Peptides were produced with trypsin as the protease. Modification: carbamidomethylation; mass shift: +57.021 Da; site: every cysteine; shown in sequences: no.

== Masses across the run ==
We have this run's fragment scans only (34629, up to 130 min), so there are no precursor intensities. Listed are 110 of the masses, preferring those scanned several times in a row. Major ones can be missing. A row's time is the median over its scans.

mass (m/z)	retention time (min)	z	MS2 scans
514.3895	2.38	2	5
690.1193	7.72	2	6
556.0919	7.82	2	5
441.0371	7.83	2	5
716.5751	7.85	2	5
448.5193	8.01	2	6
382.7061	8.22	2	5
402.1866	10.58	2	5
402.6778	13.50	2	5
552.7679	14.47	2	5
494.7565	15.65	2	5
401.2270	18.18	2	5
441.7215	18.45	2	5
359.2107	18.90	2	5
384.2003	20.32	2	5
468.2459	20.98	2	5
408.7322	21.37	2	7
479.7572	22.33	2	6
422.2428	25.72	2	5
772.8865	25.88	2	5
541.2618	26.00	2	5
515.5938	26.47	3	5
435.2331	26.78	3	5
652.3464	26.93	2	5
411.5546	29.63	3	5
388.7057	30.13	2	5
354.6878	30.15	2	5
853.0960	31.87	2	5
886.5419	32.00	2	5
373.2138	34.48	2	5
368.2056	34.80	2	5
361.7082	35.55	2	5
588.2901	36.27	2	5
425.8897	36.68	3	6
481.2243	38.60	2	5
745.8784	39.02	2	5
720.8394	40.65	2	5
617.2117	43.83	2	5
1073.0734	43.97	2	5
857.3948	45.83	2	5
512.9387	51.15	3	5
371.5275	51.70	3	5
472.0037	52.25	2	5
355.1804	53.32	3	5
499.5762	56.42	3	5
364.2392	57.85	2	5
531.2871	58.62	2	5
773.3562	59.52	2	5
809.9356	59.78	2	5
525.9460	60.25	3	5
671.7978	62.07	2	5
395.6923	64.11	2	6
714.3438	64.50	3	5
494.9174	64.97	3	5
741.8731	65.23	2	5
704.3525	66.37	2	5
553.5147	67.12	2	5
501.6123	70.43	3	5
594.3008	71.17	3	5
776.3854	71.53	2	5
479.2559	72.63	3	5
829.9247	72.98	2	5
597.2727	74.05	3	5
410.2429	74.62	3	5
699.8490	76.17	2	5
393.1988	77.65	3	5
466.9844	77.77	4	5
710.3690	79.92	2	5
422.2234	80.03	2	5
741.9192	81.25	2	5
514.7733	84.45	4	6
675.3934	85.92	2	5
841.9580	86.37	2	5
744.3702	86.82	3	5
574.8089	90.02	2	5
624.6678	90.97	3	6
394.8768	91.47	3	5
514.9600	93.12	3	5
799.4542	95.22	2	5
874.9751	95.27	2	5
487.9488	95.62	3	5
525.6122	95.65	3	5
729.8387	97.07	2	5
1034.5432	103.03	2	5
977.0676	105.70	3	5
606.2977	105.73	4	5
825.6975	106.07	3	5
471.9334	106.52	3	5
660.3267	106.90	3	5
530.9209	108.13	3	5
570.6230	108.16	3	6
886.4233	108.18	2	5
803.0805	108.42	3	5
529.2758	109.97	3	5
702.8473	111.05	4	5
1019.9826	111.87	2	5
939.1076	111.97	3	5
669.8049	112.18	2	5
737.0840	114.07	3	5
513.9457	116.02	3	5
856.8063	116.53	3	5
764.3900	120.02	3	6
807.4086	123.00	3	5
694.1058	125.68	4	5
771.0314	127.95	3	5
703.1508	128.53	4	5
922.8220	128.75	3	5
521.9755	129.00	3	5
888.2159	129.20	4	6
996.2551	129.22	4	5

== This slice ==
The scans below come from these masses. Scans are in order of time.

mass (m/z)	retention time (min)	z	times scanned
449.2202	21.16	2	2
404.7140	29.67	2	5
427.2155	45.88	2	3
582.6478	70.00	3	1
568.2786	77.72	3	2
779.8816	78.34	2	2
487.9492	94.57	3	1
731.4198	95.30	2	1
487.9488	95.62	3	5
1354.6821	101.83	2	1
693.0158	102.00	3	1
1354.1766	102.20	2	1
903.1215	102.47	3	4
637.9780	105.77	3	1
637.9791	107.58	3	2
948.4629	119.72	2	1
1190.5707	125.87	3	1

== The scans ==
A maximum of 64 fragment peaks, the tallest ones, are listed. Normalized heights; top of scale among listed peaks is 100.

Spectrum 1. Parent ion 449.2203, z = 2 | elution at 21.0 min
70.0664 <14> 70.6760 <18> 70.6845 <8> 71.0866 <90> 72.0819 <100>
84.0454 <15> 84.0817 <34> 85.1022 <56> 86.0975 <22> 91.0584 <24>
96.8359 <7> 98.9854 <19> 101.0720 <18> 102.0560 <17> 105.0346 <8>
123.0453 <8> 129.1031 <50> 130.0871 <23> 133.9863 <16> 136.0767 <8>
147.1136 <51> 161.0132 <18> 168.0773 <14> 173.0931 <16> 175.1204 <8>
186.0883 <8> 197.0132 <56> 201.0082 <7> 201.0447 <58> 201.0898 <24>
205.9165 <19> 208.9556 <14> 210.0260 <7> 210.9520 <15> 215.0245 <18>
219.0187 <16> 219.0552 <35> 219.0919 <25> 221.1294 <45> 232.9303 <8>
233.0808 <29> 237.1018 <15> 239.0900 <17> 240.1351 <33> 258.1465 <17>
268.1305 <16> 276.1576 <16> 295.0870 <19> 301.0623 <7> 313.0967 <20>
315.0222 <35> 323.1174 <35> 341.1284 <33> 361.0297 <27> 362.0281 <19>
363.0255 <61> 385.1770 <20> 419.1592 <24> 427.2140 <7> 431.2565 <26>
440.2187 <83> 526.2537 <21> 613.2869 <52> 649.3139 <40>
Fragment annotation: 147.11 [y1]; 276.16 [y2]; 526.25 [y4]; 613.29 [y5]; 186.09 [b2]; 129.10 [y1-H2O]; 130.09 [y1-NH3]; 258.15 [y2-H2O]; 168.08 [b2-H2O]; 268.13 [b3-NH3]; 101.07 [a1]; 440.22 [prec-H2O^2+]; 72.08 [V immonium]; 84.05 [E-H2O immonium]; 84.08 [K-NH3 immonium]; 102.06 [E immonium]; 136.08 [Y immonium]
Assignment: QGVSSYEK, 0.99

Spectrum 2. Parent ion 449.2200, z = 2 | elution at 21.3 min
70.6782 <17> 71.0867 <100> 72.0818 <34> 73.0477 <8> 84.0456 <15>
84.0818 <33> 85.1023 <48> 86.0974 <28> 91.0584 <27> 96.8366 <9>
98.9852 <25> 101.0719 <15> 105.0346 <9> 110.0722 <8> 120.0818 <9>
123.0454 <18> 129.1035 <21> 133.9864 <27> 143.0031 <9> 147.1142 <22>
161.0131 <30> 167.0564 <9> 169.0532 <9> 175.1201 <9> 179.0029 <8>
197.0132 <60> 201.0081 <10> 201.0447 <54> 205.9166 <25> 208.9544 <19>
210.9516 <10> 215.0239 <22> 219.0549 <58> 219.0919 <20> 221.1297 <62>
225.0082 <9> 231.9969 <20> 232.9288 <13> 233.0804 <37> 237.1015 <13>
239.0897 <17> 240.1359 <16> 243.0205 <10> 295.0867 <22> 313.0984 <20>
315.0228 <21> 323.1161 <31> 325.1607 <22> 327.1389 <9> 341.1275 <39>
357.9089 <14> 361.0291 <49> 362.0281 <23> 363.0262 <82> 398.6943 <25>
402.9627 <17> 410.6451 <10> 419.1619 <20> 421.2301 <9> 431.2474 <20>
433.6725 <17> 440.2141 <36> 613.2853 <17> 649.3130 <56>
Fragment annotation: 147.11 [y1]; 613.29 [y5]; 129.10 [y1-H2O]; 101.07 [a1]; 440.21 [prec-H2O^2+]; 72.08 [V immonium]; 84.05 [E-H2O immonium]; 84.08 [K-NH3 immonium]
Assignment: QGVSSYEK, 0.85 or anything else, 0.15

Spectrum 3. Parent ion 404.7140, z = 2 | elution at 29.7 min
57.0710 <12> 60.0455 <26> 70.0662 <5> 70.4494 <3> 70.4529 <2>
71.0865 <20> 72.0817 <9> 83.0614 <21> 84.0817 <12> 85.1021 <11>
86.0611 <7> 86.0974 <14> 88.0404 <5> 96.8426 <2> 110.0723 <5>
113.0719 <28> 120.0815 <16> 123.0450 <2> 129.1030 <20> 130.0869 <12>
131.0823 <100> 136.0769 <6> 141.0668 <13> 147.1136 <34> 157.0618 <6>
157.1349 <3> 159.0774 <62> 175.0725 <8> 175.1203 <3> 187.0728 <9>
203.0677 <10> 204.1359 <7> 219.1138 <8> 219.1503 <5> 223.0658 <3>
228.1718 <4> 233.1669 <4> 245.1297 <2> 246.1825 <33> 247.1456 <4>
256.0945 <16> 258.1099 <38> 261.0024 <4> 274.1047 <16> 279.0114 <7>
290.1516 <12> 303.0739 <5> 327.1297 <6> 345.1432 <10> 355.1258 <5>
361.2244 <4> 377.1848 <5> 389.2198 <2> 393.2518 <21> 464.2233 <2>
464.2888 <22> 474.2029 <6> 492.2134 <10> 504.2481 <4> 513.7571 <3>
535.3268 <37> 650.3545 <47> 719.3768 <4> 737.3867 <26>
Fragment annotation: 147.11 [y1]; 246.18 [y2]; 393.25 [y3]; 464.29 [y4]; 535.33 [y5]; 650.35 [y6]; 737.39 [y7]; 159.08 [b2]; 274.10 [b3]; 345.14 [b4]; 129.10 [y1-H2O]; 130.09 [y1-NH3]; 228.17 [y2-H2O]; 719.38 [y7-H2O]; 141.07 [b2-H2O]; 256.09 [b3-H2O]; 327.13 [b4-H2O]; 131.08 [a2]; 175.07 [internal SD-CO]; 187.07 [internal DA]; 203.07 [internal SD]; 219.11 [internal AF]; 219.15 [internal FV-CO]; 247.15 [internal FV]; 258.11 [internal DAA]; 290.15 [internal AAF]; 389.22 [internal AAFV]; 60.05 [S immonium]; 72.08 [V immonium]; 84.08 [K-NH3 immonium]; 88.04 [D immonium]; 120.08 [F immonium]
Assignment: ASDAAFVK, 0.99

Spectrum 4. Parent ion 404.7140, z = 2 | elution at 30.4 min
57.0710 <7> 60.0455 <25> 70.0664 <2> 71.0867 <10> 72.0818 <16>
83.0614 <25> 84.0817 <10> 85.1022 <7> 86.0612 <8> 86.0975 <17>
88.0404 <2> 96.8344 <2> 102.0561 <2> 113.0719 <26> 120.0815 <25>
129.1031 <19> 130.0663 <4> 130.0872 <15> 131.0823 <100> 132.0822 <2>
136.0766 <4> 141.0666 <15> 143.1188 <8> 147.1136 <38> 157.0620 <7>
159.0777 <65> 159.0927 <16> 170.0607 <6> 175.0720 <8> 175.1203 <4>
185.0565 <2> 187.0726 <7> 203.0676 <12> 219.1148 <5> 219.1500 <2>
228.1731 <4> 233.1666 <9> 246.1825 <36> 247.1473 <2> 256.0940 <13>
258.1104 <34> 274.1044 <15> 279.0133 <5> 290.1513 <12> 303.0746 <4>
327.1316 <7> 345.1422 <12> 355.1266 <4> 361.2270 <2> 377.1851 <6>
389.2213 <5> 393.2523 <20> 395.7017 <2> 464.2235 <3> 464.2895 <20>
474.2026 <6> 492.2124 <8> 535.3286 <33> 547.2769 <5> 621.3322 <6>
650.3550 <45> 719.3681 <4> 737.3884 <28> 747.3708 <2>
The same precursor as scan 3. Shared peaks include that scan's b4, y1, y2, y3, y4, y5, y6 and y7.
Fragment annotation: 147.11 [y1]; 246.18 [y2]; 393.25 [y3]; 464.29 [y4]; 535.33 [y5]; 650.36 [y6]; 737.39 [y7]; 159.08 [b2]; 274.10 [b3]; 345.14 [b4]; 129.10 [y1-H2O]; 130.09 [y1-NH3]; 228.17 [y2-H2O]; 141.07 [b2-H2O]; 256.09 [b3-H2O]; 327.13 [b4-H2O]; 131.08 [a2]; 175.07 [internal SD-CO]; 185.06 [internal SD-H2O]; 187.07 [internal DA]; 203.07 [internal SD]; 219.11 [internal AF]; 219.15 [internal FV-CO]; 247.15 [internal FV]; 258.11 [internal DAA]; 290.15 [internal AAF]; 389.22 [internal AAFV]; 60.05 [S immonium]; 72.08 [V immonium]; 84.08 [K-NH3 immonium]; 88.04 [D immonium]; 120.08 [F immonium]
Assignment: ASDAAFVK, 0.99

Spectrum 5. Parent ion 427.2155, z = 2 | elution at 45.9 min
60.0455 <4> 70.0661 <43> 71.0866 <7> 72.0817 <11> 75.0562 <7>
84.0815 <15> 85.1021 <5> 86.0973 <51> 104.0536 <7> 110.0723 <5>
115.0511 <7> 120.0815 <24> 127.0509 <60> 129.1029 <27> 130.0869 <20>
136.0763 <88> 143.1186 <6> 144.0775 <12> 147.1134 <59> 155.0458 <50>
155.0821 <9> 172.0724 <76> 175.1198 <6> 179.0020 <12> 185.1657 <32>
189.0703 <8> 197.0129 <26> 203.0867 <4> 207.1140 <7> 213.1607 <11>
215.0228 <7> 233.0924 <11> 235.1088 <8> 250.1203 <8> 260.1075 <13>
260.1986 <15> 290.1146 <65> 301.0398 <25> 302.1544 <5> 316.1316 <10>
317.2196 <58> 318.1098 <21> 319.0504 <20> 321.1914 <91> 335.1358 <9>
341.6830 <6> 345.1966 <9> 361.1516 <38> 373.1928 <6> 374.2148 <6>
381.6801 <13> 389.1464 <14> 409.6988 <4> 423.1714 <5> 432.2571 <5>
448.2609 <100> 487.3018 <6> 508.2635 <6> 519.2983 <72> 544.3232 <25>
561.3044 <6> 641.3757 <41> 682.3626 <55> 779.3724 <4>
Fragment annotation: 147.11 [y1]; 260.20 [y2]; 317.22 [y3]; 448.26 [y4]; 519.30 [y5]; 682.36 [y6]; 341.68 [y6^2+]; 172.07 [b2]; 335.14 [b3]; 129.10 [y1-H2O]; 130.09 [y1-NH3]; 779.37 [y7-NH3]; 155.05 [b2-NH3]; 318.11 [b3-NH3]; 389.15 [b4-NH3]; 144.08 [a2]; 189.07 [internal MG]; 203.09 [internal AM]; 207.11 [internal YA-CO]; 235.11 [internal YA]; 260.11 [internal AMG]; 302.15 [internal MGL]; 373.19 [internal AMGL]; 423.17 [internal YAMG]; 84.08 [K-NH3 immonium]; 86.10 [L/I immonium]; 104.05 [M immonium]; 136.08 [Y immonium]
Assignment: GNYAMGLK, 0.75 or GNYAMGIK, 0.20
The I/L forms fit the peaks equally well.
Likely interfering peptide: IVPGLAQR, 2+, precursor 427.27. Ions: 175.12 [y1]; 213.16 [b2]; 374.21 [y3]; 487.30 [y4]; 544.32 [y5]; 641.38 [y6]

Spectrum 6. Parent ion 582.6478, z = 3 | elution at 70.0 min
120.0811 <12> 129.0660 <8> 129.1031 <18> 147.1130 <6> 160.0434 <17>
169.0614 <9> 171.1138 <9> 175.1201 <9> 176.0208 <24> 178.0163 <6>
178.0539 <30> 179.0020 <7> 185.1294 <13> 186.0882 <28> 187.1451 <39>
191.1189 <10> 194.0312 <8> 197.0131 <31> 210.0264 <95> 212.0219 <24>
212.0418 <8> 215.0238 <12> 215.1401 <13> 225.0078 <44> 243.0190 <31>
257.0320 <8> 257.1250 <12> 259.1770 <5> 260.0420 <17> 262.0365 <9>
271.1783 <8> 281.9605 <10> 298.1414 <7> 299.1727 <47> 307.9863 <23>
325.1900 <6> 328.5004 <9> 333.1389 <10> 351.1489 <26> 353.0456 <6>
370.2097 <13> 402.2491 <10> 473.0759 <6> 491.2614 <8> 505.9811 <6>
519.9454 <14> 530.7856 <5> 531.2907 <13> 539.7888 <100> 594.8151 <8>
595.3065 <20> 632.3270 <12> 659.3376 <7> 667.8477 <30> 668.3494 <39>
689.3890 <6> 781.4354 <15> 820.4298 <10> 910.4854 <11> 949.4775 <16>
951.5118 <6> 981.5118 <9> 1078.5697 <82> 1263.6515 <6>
Fragment annotation: 175.12 [y1]; 402.25 [y4]; 531.29 [y5]; 668.35 [y6]; 781.44 [y7]; 910.49 [y8]; 981.51 [y9]; 491.26 [y9^2+]; 1078.57 [y10]; 539.79 [y10^2+]; 1263.65 [y12]; 632.33 [y12^2+]; 667.85 [y13^2+]; 171.11 [b2]; 299.17 [b3]; 530.79 [y10-H2O^2+]; 594.82 [y11-H2O^2+]; 595.31 [y11-NH3^2+]; 659.34 [y13-NH3^2+]; 271.18 [a3]; 257.13 [internal AGQ]; 298.14 [internal PAE]; 370.21 [internal GQLA]
Assignment: IGQLAGQPAELHEAGVR, 0.99

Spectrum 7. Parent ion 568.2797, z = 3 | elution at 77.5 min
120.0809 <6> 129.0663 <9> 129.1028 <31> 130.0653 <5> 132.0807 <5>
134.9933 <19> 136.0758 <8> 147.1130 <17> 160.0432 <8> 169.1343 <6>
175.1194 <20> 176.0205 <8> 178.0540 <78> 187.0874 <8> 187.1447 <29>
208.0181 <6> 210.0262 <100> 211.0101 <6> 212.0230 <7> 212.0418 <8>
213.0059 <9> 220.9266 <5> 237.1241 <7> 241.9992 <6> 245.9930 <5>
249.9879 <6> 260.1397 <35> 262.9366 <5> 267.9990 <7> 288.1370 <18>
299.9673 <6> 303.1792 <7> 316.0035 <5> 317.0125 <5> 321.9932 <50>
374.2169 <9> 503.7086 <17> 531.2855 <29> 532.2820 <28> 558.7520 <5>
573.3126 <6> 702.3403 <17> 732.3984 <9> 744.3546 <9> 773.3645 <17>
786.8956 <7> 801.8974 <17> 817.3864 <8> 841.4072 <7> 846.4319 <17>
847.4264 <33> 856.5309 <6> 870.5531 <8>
Fragment annotation: 175.12 [y1]; 303.18 [y3]; 374.22 [y4]; 573.31 [y6]; 817.39 [y8]; 773.36 [b8]
Assignment: KADNMAAALDEAQAAGR, 0.90

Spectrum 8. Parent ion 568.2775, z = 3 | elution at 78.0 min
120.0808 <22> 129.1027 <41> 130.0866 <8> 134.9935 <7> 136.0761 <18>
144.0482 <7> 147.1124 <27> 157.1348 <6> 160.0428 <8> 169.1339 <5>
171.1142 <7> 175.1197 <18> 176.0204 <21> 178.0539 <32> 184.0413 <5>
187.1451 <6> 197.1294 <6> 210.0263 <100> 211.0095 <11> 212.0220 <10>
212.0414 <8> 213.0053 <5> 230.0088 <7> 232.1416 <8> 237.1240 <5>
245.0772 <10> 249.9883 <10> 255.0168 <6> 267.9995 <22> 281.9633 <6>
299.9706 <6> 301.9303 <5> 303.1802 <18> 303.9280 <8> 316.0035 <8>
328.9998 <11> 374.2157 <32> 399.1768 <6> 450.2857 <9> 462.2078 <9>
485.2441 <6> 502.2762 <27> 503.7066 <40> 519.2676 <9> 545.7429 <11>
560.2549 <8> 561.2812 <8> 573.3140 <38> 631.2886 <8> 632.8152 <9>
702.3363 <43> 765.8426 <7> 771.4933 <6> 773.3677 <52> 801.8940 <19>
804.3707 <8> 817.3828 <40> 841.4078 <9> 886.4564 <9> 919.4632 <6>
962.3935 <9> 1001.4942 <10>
Same precursor as scan 7. Recurring here: scan 7's b8, y1, y3, y4, y6 and y8.
Fragment annotation: 175.12 [y1]; 232.14 [y2]; 303.18 [y3]; 374.22 [y4]; 502.28 [y5]; 573.31 [y6]; 817.38 [y8]; 1001.49 [y10]; 560.25 [b5]; 631.29 [b6]; 702.34 [b7]; 773.37 [b8]; 886.46 [b9]; 485.24 [y5-NH3]
Assignment: KADNMAAALDEAQAAGR, 0.99

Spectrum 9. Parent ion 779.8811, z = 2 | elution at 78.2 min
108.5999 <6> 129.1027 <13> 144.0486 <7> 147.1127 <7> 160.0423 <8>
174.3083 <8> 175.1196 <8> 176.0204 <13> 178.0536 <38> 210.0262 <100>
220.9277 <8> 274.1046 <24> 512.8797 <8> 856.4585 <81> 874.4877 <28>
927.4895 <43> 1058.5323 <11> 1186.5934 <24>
Fragment annotation: 175.12 [y1]; 856.46 [y8]; 927.49 [y9]; 1058.53 [y10]; 1186.59 [y11]; 274.10 [b3]
Assignment: TDGVQMAPEAIEAAR, 0.90

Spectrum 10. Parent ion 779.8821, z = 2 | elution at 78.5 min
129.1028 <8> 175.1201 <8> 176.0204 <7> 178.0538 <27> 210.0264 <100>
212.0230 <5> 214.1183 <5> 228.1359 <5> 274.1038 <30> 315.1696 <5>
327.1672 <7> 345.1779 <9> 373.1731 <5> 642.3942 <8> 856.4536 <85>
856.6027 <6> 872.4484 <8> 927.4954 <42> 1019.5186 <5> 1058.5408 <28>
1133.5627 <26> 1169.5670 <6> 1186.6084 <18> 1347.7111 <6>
The same precursor as scan 9 and at about the same time. Recurring here: scan 9's b3, y1, y8, y9, y10 and y11.
Fragment annotation: 175.12 [y1]; 856.45 [y8]; 927.50 [y9]; 1058.54 [y10]; 1186.61 [y11]; 274.10 [b3]; 373.17 [b4]; 1169.57 [y11-NH3]; 345.18 [a4]; 228.14 [internal VQ]
Assignment: TDGVQMAPEAIEAAR, 0.90

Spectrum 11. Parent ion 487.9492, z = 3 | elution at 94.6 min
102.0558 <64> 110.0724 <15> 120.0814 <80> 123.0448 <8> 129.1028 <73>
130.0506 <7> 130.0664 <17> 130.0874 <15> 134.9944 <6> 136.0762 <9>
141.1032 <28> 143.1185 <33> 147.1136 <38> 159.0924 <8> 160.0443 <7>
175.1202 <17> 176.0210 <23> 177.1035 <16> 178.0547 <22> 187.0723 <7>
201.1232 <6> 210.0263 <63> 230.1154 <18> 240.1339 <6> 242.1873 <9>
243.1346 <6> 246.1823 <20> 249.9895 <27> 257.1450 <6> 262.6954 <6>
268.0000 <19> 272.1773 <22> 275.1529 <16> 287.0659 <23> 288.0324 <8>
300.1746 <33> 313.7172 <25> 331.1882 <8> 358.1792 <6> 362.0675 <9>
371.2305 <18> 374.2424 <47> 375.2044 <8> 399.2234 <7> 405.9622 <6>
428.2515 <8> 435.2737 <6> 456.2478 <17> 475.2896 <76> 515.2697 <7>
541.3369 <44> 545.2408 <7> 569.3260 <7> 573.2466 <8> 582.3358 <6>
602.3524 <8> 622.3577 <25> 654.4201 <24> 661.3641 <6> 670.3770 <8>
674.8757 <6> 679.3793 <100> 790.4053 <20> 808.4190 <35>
Fragment annotation: 147.11 [y1]; 246.18 [y2]; 374.24 [y4]; 475.29 [y5]; 622.36 [y6]; 679.38 [y7]; 808.42 [y8]; 674.88 [y13^2+]; 242.19 [b2]; 371.23 [b3]; 541.34 [b5]; 654.42 [b6]; 129.10 [y1-H2O]; 130.09 [y1-NH3]; 661.36 [y7-H2O]; 331.19 [y7-H2O^2+]; 790.41 [y8-H2O]; 187.07 [internal EG]; 230.12 [internal TGA]; 243.13 [internal EI]; 428.25 [internal KEIG]; 102.06 [E immonium]; 120.08 [F immonium]
Assignment: LKEIGLEGFTGAVK, 0.99

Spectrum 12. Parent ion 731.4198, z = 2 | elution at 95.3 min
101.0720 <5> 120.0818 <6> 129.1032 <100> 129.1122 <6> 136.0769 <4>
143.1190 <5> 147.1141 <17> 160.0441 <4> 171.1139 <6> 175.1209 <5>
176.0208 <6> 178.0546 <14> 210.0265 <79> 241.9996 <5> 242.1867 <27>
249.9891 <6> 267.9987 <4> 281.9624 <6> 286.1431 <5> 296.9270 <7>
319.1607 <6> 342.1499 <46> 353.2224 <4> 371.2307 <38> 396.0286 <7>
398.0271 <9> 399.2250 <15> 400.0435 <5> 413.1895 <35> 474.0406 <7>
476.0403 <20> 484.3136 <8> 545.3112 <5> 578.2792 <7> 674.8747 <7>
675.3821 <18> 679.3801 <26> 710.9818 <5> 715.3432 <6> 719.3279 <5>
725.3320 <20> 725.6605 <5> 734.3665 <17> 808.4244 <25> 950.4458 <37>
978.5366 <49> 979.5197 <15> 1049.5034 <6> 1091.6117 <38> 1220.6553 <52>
The same neutral mass as scan 11, in a different charge state. The peaks in common include that scan's b2, b3, y1, y7, y8 and y13^2+.
Fragment annotation: 147.11 [y1]; 679.38 [y7]; 808.42 [y8]; 978.54 [y10]; 1091.61 [y11]; 1220.66 [y12]; 674.87 [y13^2+]; 242.19 [b2]; 371.23 [b3]; 484.31 [b4]; 129.10 [y1-H2O]; 353.22 [b3-H2O]; 120.08 [F immonium]
Assignment: LKEIGLEGFTGAVK, 0.99

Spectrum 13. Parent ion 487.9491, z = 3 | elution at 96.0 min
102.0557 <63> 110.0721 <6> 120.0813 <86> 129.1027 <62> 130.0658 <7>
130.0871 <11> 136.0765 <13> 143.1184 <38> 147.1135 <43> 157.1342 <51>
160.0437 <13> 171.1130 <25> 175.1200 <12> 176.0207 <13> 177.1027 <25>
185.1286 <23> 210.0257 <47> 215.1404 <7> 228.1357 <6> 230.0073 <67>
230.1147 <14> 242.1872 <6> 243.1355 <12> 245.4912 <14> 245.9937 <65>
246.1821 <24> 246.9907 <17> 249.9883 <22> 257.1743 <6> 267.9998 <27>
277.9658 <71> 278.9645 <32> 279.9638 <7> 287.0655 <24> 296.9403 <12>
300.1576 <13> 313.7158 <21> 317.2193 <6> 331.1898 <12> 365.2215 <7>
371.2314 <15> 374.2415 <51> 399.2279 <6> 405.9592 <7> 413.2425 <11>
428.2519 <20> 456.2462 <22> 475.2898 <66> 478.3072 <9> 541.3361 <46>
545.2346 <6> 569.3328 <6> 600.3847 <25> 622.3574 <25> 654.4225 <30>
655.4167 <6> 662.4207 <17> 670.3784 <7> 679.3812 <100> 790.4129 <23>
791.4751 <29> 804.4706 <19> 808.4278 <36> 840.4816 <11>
Same precursor as scan 11. Shared peaks include that scan's b6, y1, y2, y4, y5, y6, y7 and y8.
Fragment annotation: 147.11 [y1]; 246.18 [y2]; 317.22 [y3]; 374.24 [y4]; 475.29 [y5]; 622.36 [y6]; 679.38 [y7]; 808.43 [y8]; 242.19 [b2]; 371.23 [b3]; 541.34 [b5]; 654.42 [b6]; 840.48 [b8]; 129.10 [y1-H2O]; 130.09 [y1-NH3]; 331.19 [y7-H2O^2+]; 790.41 [y8-H2O]; 228.14 [internal GAV]; 230.11 [internal TGA]; 300.16 [internal EIG]; 413.24 [internal EIGL]; 428.25 [internal KEIG]; 102.06 [E immonium]; 120.08 [F immonium]
Assignment: LKEIGLEGFTGAVK, 0.99

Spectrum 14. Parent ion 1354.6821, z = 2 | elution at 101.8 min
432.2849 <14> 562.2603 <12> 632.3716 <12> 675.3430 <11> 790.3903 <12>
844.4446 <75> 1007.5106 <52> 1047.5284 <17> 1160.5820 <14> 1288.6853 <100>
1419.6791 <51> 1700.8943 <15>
Fragment annotation: 432.28 [y4]; 632.37 [y6]; 844.44 [y8]; 1007.51 [y9]; 1288.69 [y12]; 562.26 [b5]; 675.34 [b6]; 1047.53 [b9]; 1160.58 [b10]; 1419.68 [b13]
Assignment: ASQQFIDKEISGDPAIYPDEATLAK as its M+1 isotope, 0.90

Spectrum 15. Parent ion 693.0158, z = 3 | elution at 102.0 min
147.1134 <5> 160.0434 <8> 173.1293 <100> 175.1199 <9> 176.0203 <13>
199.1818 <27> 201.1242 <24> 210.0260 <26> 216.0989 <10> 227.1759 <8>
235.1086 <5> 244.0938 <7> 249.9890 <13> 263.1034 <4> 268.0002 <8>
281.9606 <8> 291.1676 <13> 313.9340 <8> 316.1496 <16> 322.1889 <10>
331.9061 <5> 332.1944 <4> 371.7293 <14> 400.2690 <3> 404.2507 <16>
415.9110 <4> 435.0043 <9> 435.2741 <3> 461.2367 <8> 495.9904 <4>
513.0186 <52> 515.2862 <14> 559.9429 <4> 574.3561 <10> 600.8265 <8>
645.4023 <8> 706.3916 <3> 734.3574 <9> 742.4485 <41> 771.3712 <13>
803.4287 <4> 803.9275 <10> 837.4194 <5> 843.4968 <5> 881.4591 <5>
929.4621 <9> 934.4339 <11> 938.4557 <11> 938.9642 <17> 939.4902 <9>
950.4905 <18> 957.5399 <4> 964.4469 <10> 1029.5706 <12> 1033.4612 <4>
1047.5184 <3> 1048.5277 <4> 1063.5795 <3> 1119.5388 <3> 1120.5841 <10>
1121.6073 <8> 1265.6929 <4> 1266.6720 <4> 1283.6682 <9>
Fragment annotation: nothing assigned
Assignment: no reliable match

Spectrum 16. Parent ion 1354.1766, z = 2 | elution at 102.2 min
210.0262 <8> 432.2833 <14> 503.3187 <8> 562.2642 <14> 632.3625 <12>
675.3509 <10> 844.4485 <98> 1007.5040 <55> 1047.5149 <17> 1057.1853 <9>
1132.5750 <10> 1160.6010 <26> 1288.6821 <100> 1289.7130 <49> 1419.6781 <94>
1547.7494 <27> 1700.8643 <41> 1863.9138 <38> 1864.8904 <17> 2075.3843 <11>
Fragment annotation: 432.28 [y4]; 503.32 [y5]; 632.36 [y6]; 844.45 [y8]; 1007.50 [y9]; 1288.68 [y12]; 1547.75 [y15]; 562.26 [b5]; 675.35 [b6]; 1047.51 [b9]; 1160.60 [b10]; 1419.68 [b13]; 1700.86 [b16]; 1863.91 [b17]
Assignment: ASQQFIDKEISGDPAIYPDEATLAK, 0.90

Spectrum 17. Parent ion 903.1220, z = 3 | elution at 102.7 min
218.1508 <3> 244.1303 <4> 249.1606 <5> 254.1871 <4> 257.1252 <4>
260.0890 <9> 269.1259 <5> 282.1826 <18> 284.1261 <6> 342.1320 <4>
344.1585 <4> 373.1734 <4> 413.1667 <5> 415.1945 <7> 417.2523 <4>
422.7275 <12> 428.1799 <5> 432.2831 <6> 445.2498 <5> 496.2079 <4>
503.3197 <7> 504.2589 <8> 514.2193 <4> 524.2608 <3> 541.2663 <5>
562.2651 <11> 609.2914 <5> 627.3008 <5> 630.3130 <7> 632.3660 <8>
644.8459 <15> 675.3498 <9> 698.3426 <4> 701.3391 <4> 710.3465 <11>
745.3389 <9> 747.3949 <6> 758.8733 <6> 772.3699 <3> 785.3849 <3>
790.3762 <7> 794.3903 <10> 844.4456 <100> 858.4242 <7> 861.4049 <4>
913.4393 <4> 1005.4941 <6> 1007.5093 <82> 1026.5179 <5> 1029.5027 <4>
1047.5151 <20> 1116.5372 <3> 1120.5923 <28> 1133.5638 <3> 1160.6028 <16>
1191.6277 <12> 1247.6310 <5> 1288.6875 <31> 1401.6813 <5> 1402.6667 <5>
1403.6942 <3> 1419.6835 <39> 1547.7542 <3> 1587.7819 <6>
The same neutral mass as scan 16, in a different charge state and at about the same time. The peaks in common include scan 16's b13, y4, y5, y6, y8, y9, y12 and y15.
Fragment annotation: 218.15 [y2]; 432.28 [y4]; 503.32 [y5]; 632.37 [y6]; 747.39 [y7]; 844.45 [y8]; 422.73 [y8^2+]; 1007.51 [y9]; 504.26 [y9^2+]; 1120.59 [y10]; 1191.63 [y11]; 1288.69 [y12]; 644.85 [y12^2+]; 1547.75 [y15]; 415.19 [b4]; 562.27 [b5]; 675.35 [b6]; 790.38 [b7]; 1047.52 [b9]; 524.26 [b9^2+]; 1160.60 [b10]; 1247.63 [b11]; 1419.68 [b13]; 710.35 [b13^2+]; 758.87 [b14^2+]; 1587.78 [b15]; 794.39 [b15^2+]; 269.13 [b3-H2O]; 772.37 [b7-H2O]; 1029.50 [b9-H2O]; 1401.68 [b13-H2O]; 1402.67 [b13-NH3]; 701.34 [b13-H2O^2+]; 785.38 [b15-H2O^2+]; 244.13 [internal DK]; 257.13 [internal QQ]; 260.09 [internal SGD]; 282.18 [internal PAI]; 284.13 [internal DPA]; 342.13 [internal PDE]; 344.16 [internal SQQ]; 373.17 [internal DKE]; 413.17 [internal PDEA]; 445.25 [internal PAIY]; 514.22 [internal PDEAT]; 627.30 [internal PDEATL]
Assignment: ASQQFIDKEISGDPAIYPDEATLAK, 0.99

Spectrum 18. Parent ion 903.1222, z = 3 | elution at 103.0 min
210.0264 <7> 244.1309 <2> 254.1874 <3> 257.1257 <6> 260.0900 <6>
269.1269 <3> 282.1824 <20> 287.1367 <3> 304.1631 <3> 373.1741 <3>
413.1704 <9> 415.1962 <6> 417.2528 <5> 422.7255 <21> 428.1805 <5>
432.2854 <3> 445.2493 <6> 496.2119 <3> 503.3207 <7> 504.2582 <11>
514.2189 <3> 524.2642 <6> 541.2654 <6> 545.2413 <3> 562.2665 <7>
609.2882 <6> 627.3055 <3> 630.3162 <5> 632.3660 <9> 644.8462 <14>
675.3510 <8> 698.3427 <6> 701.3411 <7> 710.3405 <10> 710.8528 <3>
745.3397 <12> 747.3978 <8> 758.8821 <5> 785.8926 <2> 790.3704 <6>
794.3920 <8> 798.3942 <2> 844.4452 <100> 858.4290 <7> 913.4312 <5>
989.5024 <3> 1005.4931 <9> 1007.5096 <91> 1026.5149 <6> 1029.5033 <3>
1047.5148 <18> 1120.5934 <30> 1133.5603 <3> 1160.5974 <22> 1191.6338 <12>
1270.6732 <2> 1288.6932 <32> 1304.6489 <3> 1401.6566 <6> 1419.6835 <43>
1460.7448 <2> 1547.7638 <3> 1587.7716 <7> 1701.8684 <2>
The same precursor as scan 17 and at about the same time. The peaks in common include that scan's y8^2+, y9, y9^2+, y10, y11, y12, y12^2+ and y15.
Fragment annotation: 432.29 [y4]; 503.32 [y5]; 632.37 [y6]; 747.40 [y7]; 844.45 [y8]; 422.73 [y8^2+]; 1007.51 [y9]; 504.26 [y9^2+]; 1120.59 [y10]; 1191.63 [y11]; 1288.69 [y12]; 644.85 [y12^2+]; 1460.74 [y14]; 1547.76 [y15]; 287.14 [b3]; 415.20 [b4]; 562.27 [b5]; 675.35 [b6]; 790.37 [b7]; 1047.51 [b9]; 524.26 [b9^2+]; 1160.60 [b10]; 1304.65 [b12]; 1419.68 [b13]; 710.34 [b13^2+]; 1587.77 [b15]; 794.39 [b15^2+]; 989.50 [y9-H2O]; 1270.67 [y12-H2O]; 269.13 [b3-H2O]; 545.24 [b5-NH3]; 1029.50 [b9-H2O]; 1401.66 [b13-H2O]; 701.34 [b13-H2O^2+]; 244.13 [internal DK]; 257.13 [internal QQ]; 260.09 [internal SGD]; 282.18 [internal PAI]; 373.17 [internal DKE]; 413.17 [internal PDEA]; 445.25 [internal PAIY]; 514.22 [internal PDEAT]; 627.31 [internal PDEATL]
Assignment: ASQQFIDKEISGDPAIYPDEATLAK, 0.99

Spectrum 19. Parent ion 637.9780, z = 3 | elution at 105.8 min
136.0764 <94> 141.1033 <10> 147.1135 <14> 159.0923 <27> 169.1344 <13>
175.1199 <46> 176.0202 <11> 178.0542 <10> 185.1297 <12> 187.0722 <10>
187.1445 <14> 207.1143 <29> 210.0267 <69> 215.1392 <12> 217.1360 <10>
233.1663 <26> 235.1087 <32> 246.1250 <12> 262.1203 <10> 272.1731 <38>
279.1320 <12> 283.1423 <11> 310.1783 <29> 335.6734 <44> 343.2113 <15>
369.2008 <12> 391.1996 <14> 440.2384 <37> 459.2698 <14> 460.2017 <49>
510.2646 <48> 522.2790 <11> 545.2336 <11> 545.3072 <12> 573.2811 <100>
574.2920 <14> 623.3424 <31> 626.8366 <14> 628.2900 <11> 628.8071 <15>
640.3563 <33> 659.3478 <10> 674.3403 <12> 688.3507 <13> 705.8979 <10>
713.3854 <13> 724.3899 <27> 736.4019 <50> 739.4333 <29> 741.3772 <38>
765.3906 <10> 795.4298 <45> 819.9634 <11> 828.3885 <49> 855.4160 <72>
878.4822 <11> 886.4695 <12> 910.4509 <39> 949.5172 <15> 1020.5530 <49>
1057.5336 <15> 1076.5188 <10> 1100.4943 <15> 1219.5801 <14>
Fragment annotation: 147.11 [y1]; 310.18 [y2]; 510.26 [y4]; 623.34 [y5]; 724.39 [y6]; 795.43 [y7]; 910.45 [y8]; 1057.53 [y9]; 460.20 [b4]; 573.28 [b5]; 335.67 [b6^2+]; 741.38 [b7]; 855.42 [b8]; 1100.49 [b10-NH3]; 713.39 [a7]; 185.13 [internal IA]; 187.07 [internal DA]; 187.14 [internal TI-CO]; 215.14 [internal TI]; 262.12 [internal NF]; 283.14 [internal PAN]; 136.08 [Y immonium]
Assignment: MRGDLPANFDATIAEYK, 0.99

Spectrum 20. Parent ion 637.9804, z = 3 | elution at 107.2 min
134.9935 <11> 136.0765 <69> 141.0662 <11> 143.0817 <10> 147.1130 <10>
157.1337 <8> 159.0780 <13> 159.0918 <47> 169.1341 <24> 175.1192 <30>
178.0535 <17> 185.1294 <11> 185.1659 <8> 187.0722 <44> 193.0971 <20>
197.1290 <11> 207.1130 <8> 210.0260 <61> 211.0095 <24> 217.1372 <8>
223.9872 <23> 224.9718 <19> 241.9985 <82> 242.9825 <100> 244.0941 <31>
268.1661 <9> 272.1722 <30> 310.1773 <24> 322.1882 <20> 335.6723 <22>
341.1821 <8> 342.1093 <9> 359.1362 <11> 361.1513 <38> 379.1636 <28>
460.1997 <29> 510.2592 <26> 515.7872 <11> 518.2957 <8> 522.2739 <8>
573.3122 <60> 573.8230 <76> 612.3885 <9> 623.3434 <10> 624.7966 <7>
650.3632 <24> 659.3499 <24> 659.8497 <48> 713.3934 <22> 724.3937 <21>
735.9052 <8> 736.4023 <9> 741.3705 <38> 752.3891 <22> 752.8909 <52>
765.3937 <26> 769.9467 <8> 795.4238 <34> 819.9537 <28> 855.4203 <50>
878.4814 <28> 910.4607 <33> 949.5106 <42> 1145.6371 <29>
Same precursor as scan 19. Recurring here: scan 19's b8, y1, y2, y4, y5, y6, y7 and y8.
Fragment annotation: 147.11 [y1]; 310.18 [y2]; 510.26 [y4]; 623.34 [y5]; 724.39 [y6]; 795.42 [y7]; 910.46 [y8]; 460.20 [b4]; 335.67 [b6^2+]; 741.37 [b7]; 855.42 [b8]; 136.08 [Y immonium]
Assignment: MRGDLPANFDATIAEYK, 0.99

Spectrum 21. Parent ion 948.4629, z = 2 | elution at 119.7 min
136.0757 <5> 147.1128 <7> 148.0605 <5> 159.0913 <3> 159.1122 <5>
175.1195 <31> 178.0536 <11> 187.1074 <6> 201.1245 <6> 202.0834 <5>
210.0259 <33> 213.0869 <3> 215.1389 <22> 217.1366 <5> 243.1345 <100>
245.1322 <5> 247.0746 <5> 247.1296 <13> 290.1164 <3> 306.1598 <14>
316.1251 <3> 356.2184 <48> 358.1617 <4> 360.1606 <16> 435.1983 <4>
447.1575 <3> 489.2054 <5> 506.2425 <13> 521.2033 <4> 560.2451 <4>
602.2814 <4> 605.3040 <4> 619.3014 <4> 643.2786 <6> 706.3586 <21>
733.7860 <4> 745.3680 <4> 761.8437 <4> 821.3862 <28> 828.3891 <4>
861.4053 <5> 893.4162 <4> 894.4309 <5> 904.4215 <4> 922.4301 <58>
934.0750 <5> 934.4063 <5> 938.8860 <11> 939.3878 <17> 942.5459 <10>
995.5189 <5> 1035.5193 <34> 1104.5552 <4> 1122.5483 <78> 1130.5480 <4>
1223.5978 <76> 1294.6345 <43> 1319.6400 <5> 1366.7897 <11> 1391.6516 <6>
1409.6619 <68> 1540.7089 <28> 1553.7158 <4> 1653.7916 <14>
Fragment annotation: 175.12 [y1]; 306.16 [y2]; 435.20 [y3]; 506.24 [y4]; 605.30 [y5]; 706.36 [y6]; 821.39 [y7]; 922.43 [y8]; 1035.52 [y9]; 1122.55 [y10]; 1223.60 [y11]; 1294.63 [y12]; 1409.66 [y13]; 1540.71 [y14]; 1653.79 [y15]; 243.13 [b2]; 356.22 [b3]; 602.28 [b5]; 861.41 [b8]; 904.42 [y8-H2O]; 1391.65 [y13-H2O]; 761.84 [y14-H2O^2+]; 215.14 [a2]; 201.12 [internal SL]; 217.14 [internal LM-CO]; 245.13 [internal LM]; 247.07 [internal MD]; 360.16 [internal LMD]; 489.21 [internal ELMD]
Assignment: IELMDATSLTDTVAEMR, 0.99

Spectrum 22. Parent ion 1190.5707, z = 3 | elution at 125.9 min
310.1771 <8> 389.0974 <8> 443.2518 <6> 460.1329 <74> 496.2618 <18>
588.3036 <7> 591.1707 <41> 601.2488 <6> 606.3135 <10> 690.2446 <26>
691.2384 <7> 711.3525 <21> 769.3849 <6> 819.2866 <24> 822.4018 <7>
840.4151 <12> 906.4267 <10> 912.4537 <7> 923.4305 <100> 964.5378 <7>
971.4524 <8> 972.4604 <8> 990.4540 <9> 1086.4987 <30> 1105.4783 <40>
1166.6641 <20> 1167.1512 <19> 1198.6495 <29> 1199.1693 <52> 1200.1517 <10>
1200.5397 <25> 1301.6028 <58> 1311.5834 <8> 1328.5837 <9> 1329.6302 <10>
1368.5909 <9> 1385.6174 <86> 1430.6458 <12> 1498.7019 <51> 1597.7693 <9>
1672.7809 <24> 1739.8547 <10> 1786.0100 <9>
Fragment annotation: 310.18 [y2]; 496.26 [y3]; 711.35 [y5]; 923.43 [y7]; 1086.50 [y8]; 1200.54 [y9]; 1328.58 [y10]; 1385.62 [y11]; 1498.70 [y12]; 1597.77 [y13]; 1739.85 [y15]; 443.25 [b4]; 606.31 [b5]; 769.38 [b6]; 840.42 [b7]; 971.45 [b8]; 1329.63 [b12]; 1311.58 [y10-NH3]; 1368.59 [y11-NH3]; 588.30 [b5-H2O]; 822.40 [b7-H2O]; 972.46 [b8 M+1]
Assignment: LVETYYAMGLTSEAQTAAAVLGQNYPDSQWYK as its M+1 isotope, 0.98

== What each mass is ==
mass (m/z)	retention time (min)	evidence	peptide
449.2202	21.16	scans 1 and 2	QGVSSYEK
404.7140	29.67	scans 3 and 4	ASDAAFVK
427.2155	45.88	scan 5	GNYAMGLK (I or L uncertain)
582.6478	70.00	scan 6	IGQLAGQPAELHEAGVR
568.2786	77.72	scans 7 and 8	KADNMAAALDEAQAAGR
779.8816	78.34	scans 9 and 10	TDGVQMAPEAIEAAR
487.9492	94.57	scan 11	LKEIGLEGFTGAVK
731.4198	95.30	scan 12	LKEIGLEGFTGAVK
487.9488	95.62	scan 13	LKEIGLEGFTGAVK
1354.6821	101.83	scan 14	ASQQFIDKEISGDPAIYPDEATLAK as its M+1 isotope
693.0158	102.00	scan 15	unlabelled
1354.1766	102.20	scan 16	ASQQFIDKEISGDPAIYPDEATLAK
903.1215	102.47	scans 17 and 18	ASQQFIDKEISGDPAIYPDEATLAK
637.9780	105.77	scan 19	MRGDLPANFDATIAEYK
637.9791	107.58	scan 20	MRGDLPANFDATIAEYK
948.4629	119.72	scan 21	IELMDATSLTDTVAEMR
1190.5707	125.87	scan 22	LVETYYAMGLTSEAQTAAAVLGQNYPDSQWYK as its M+1 isotope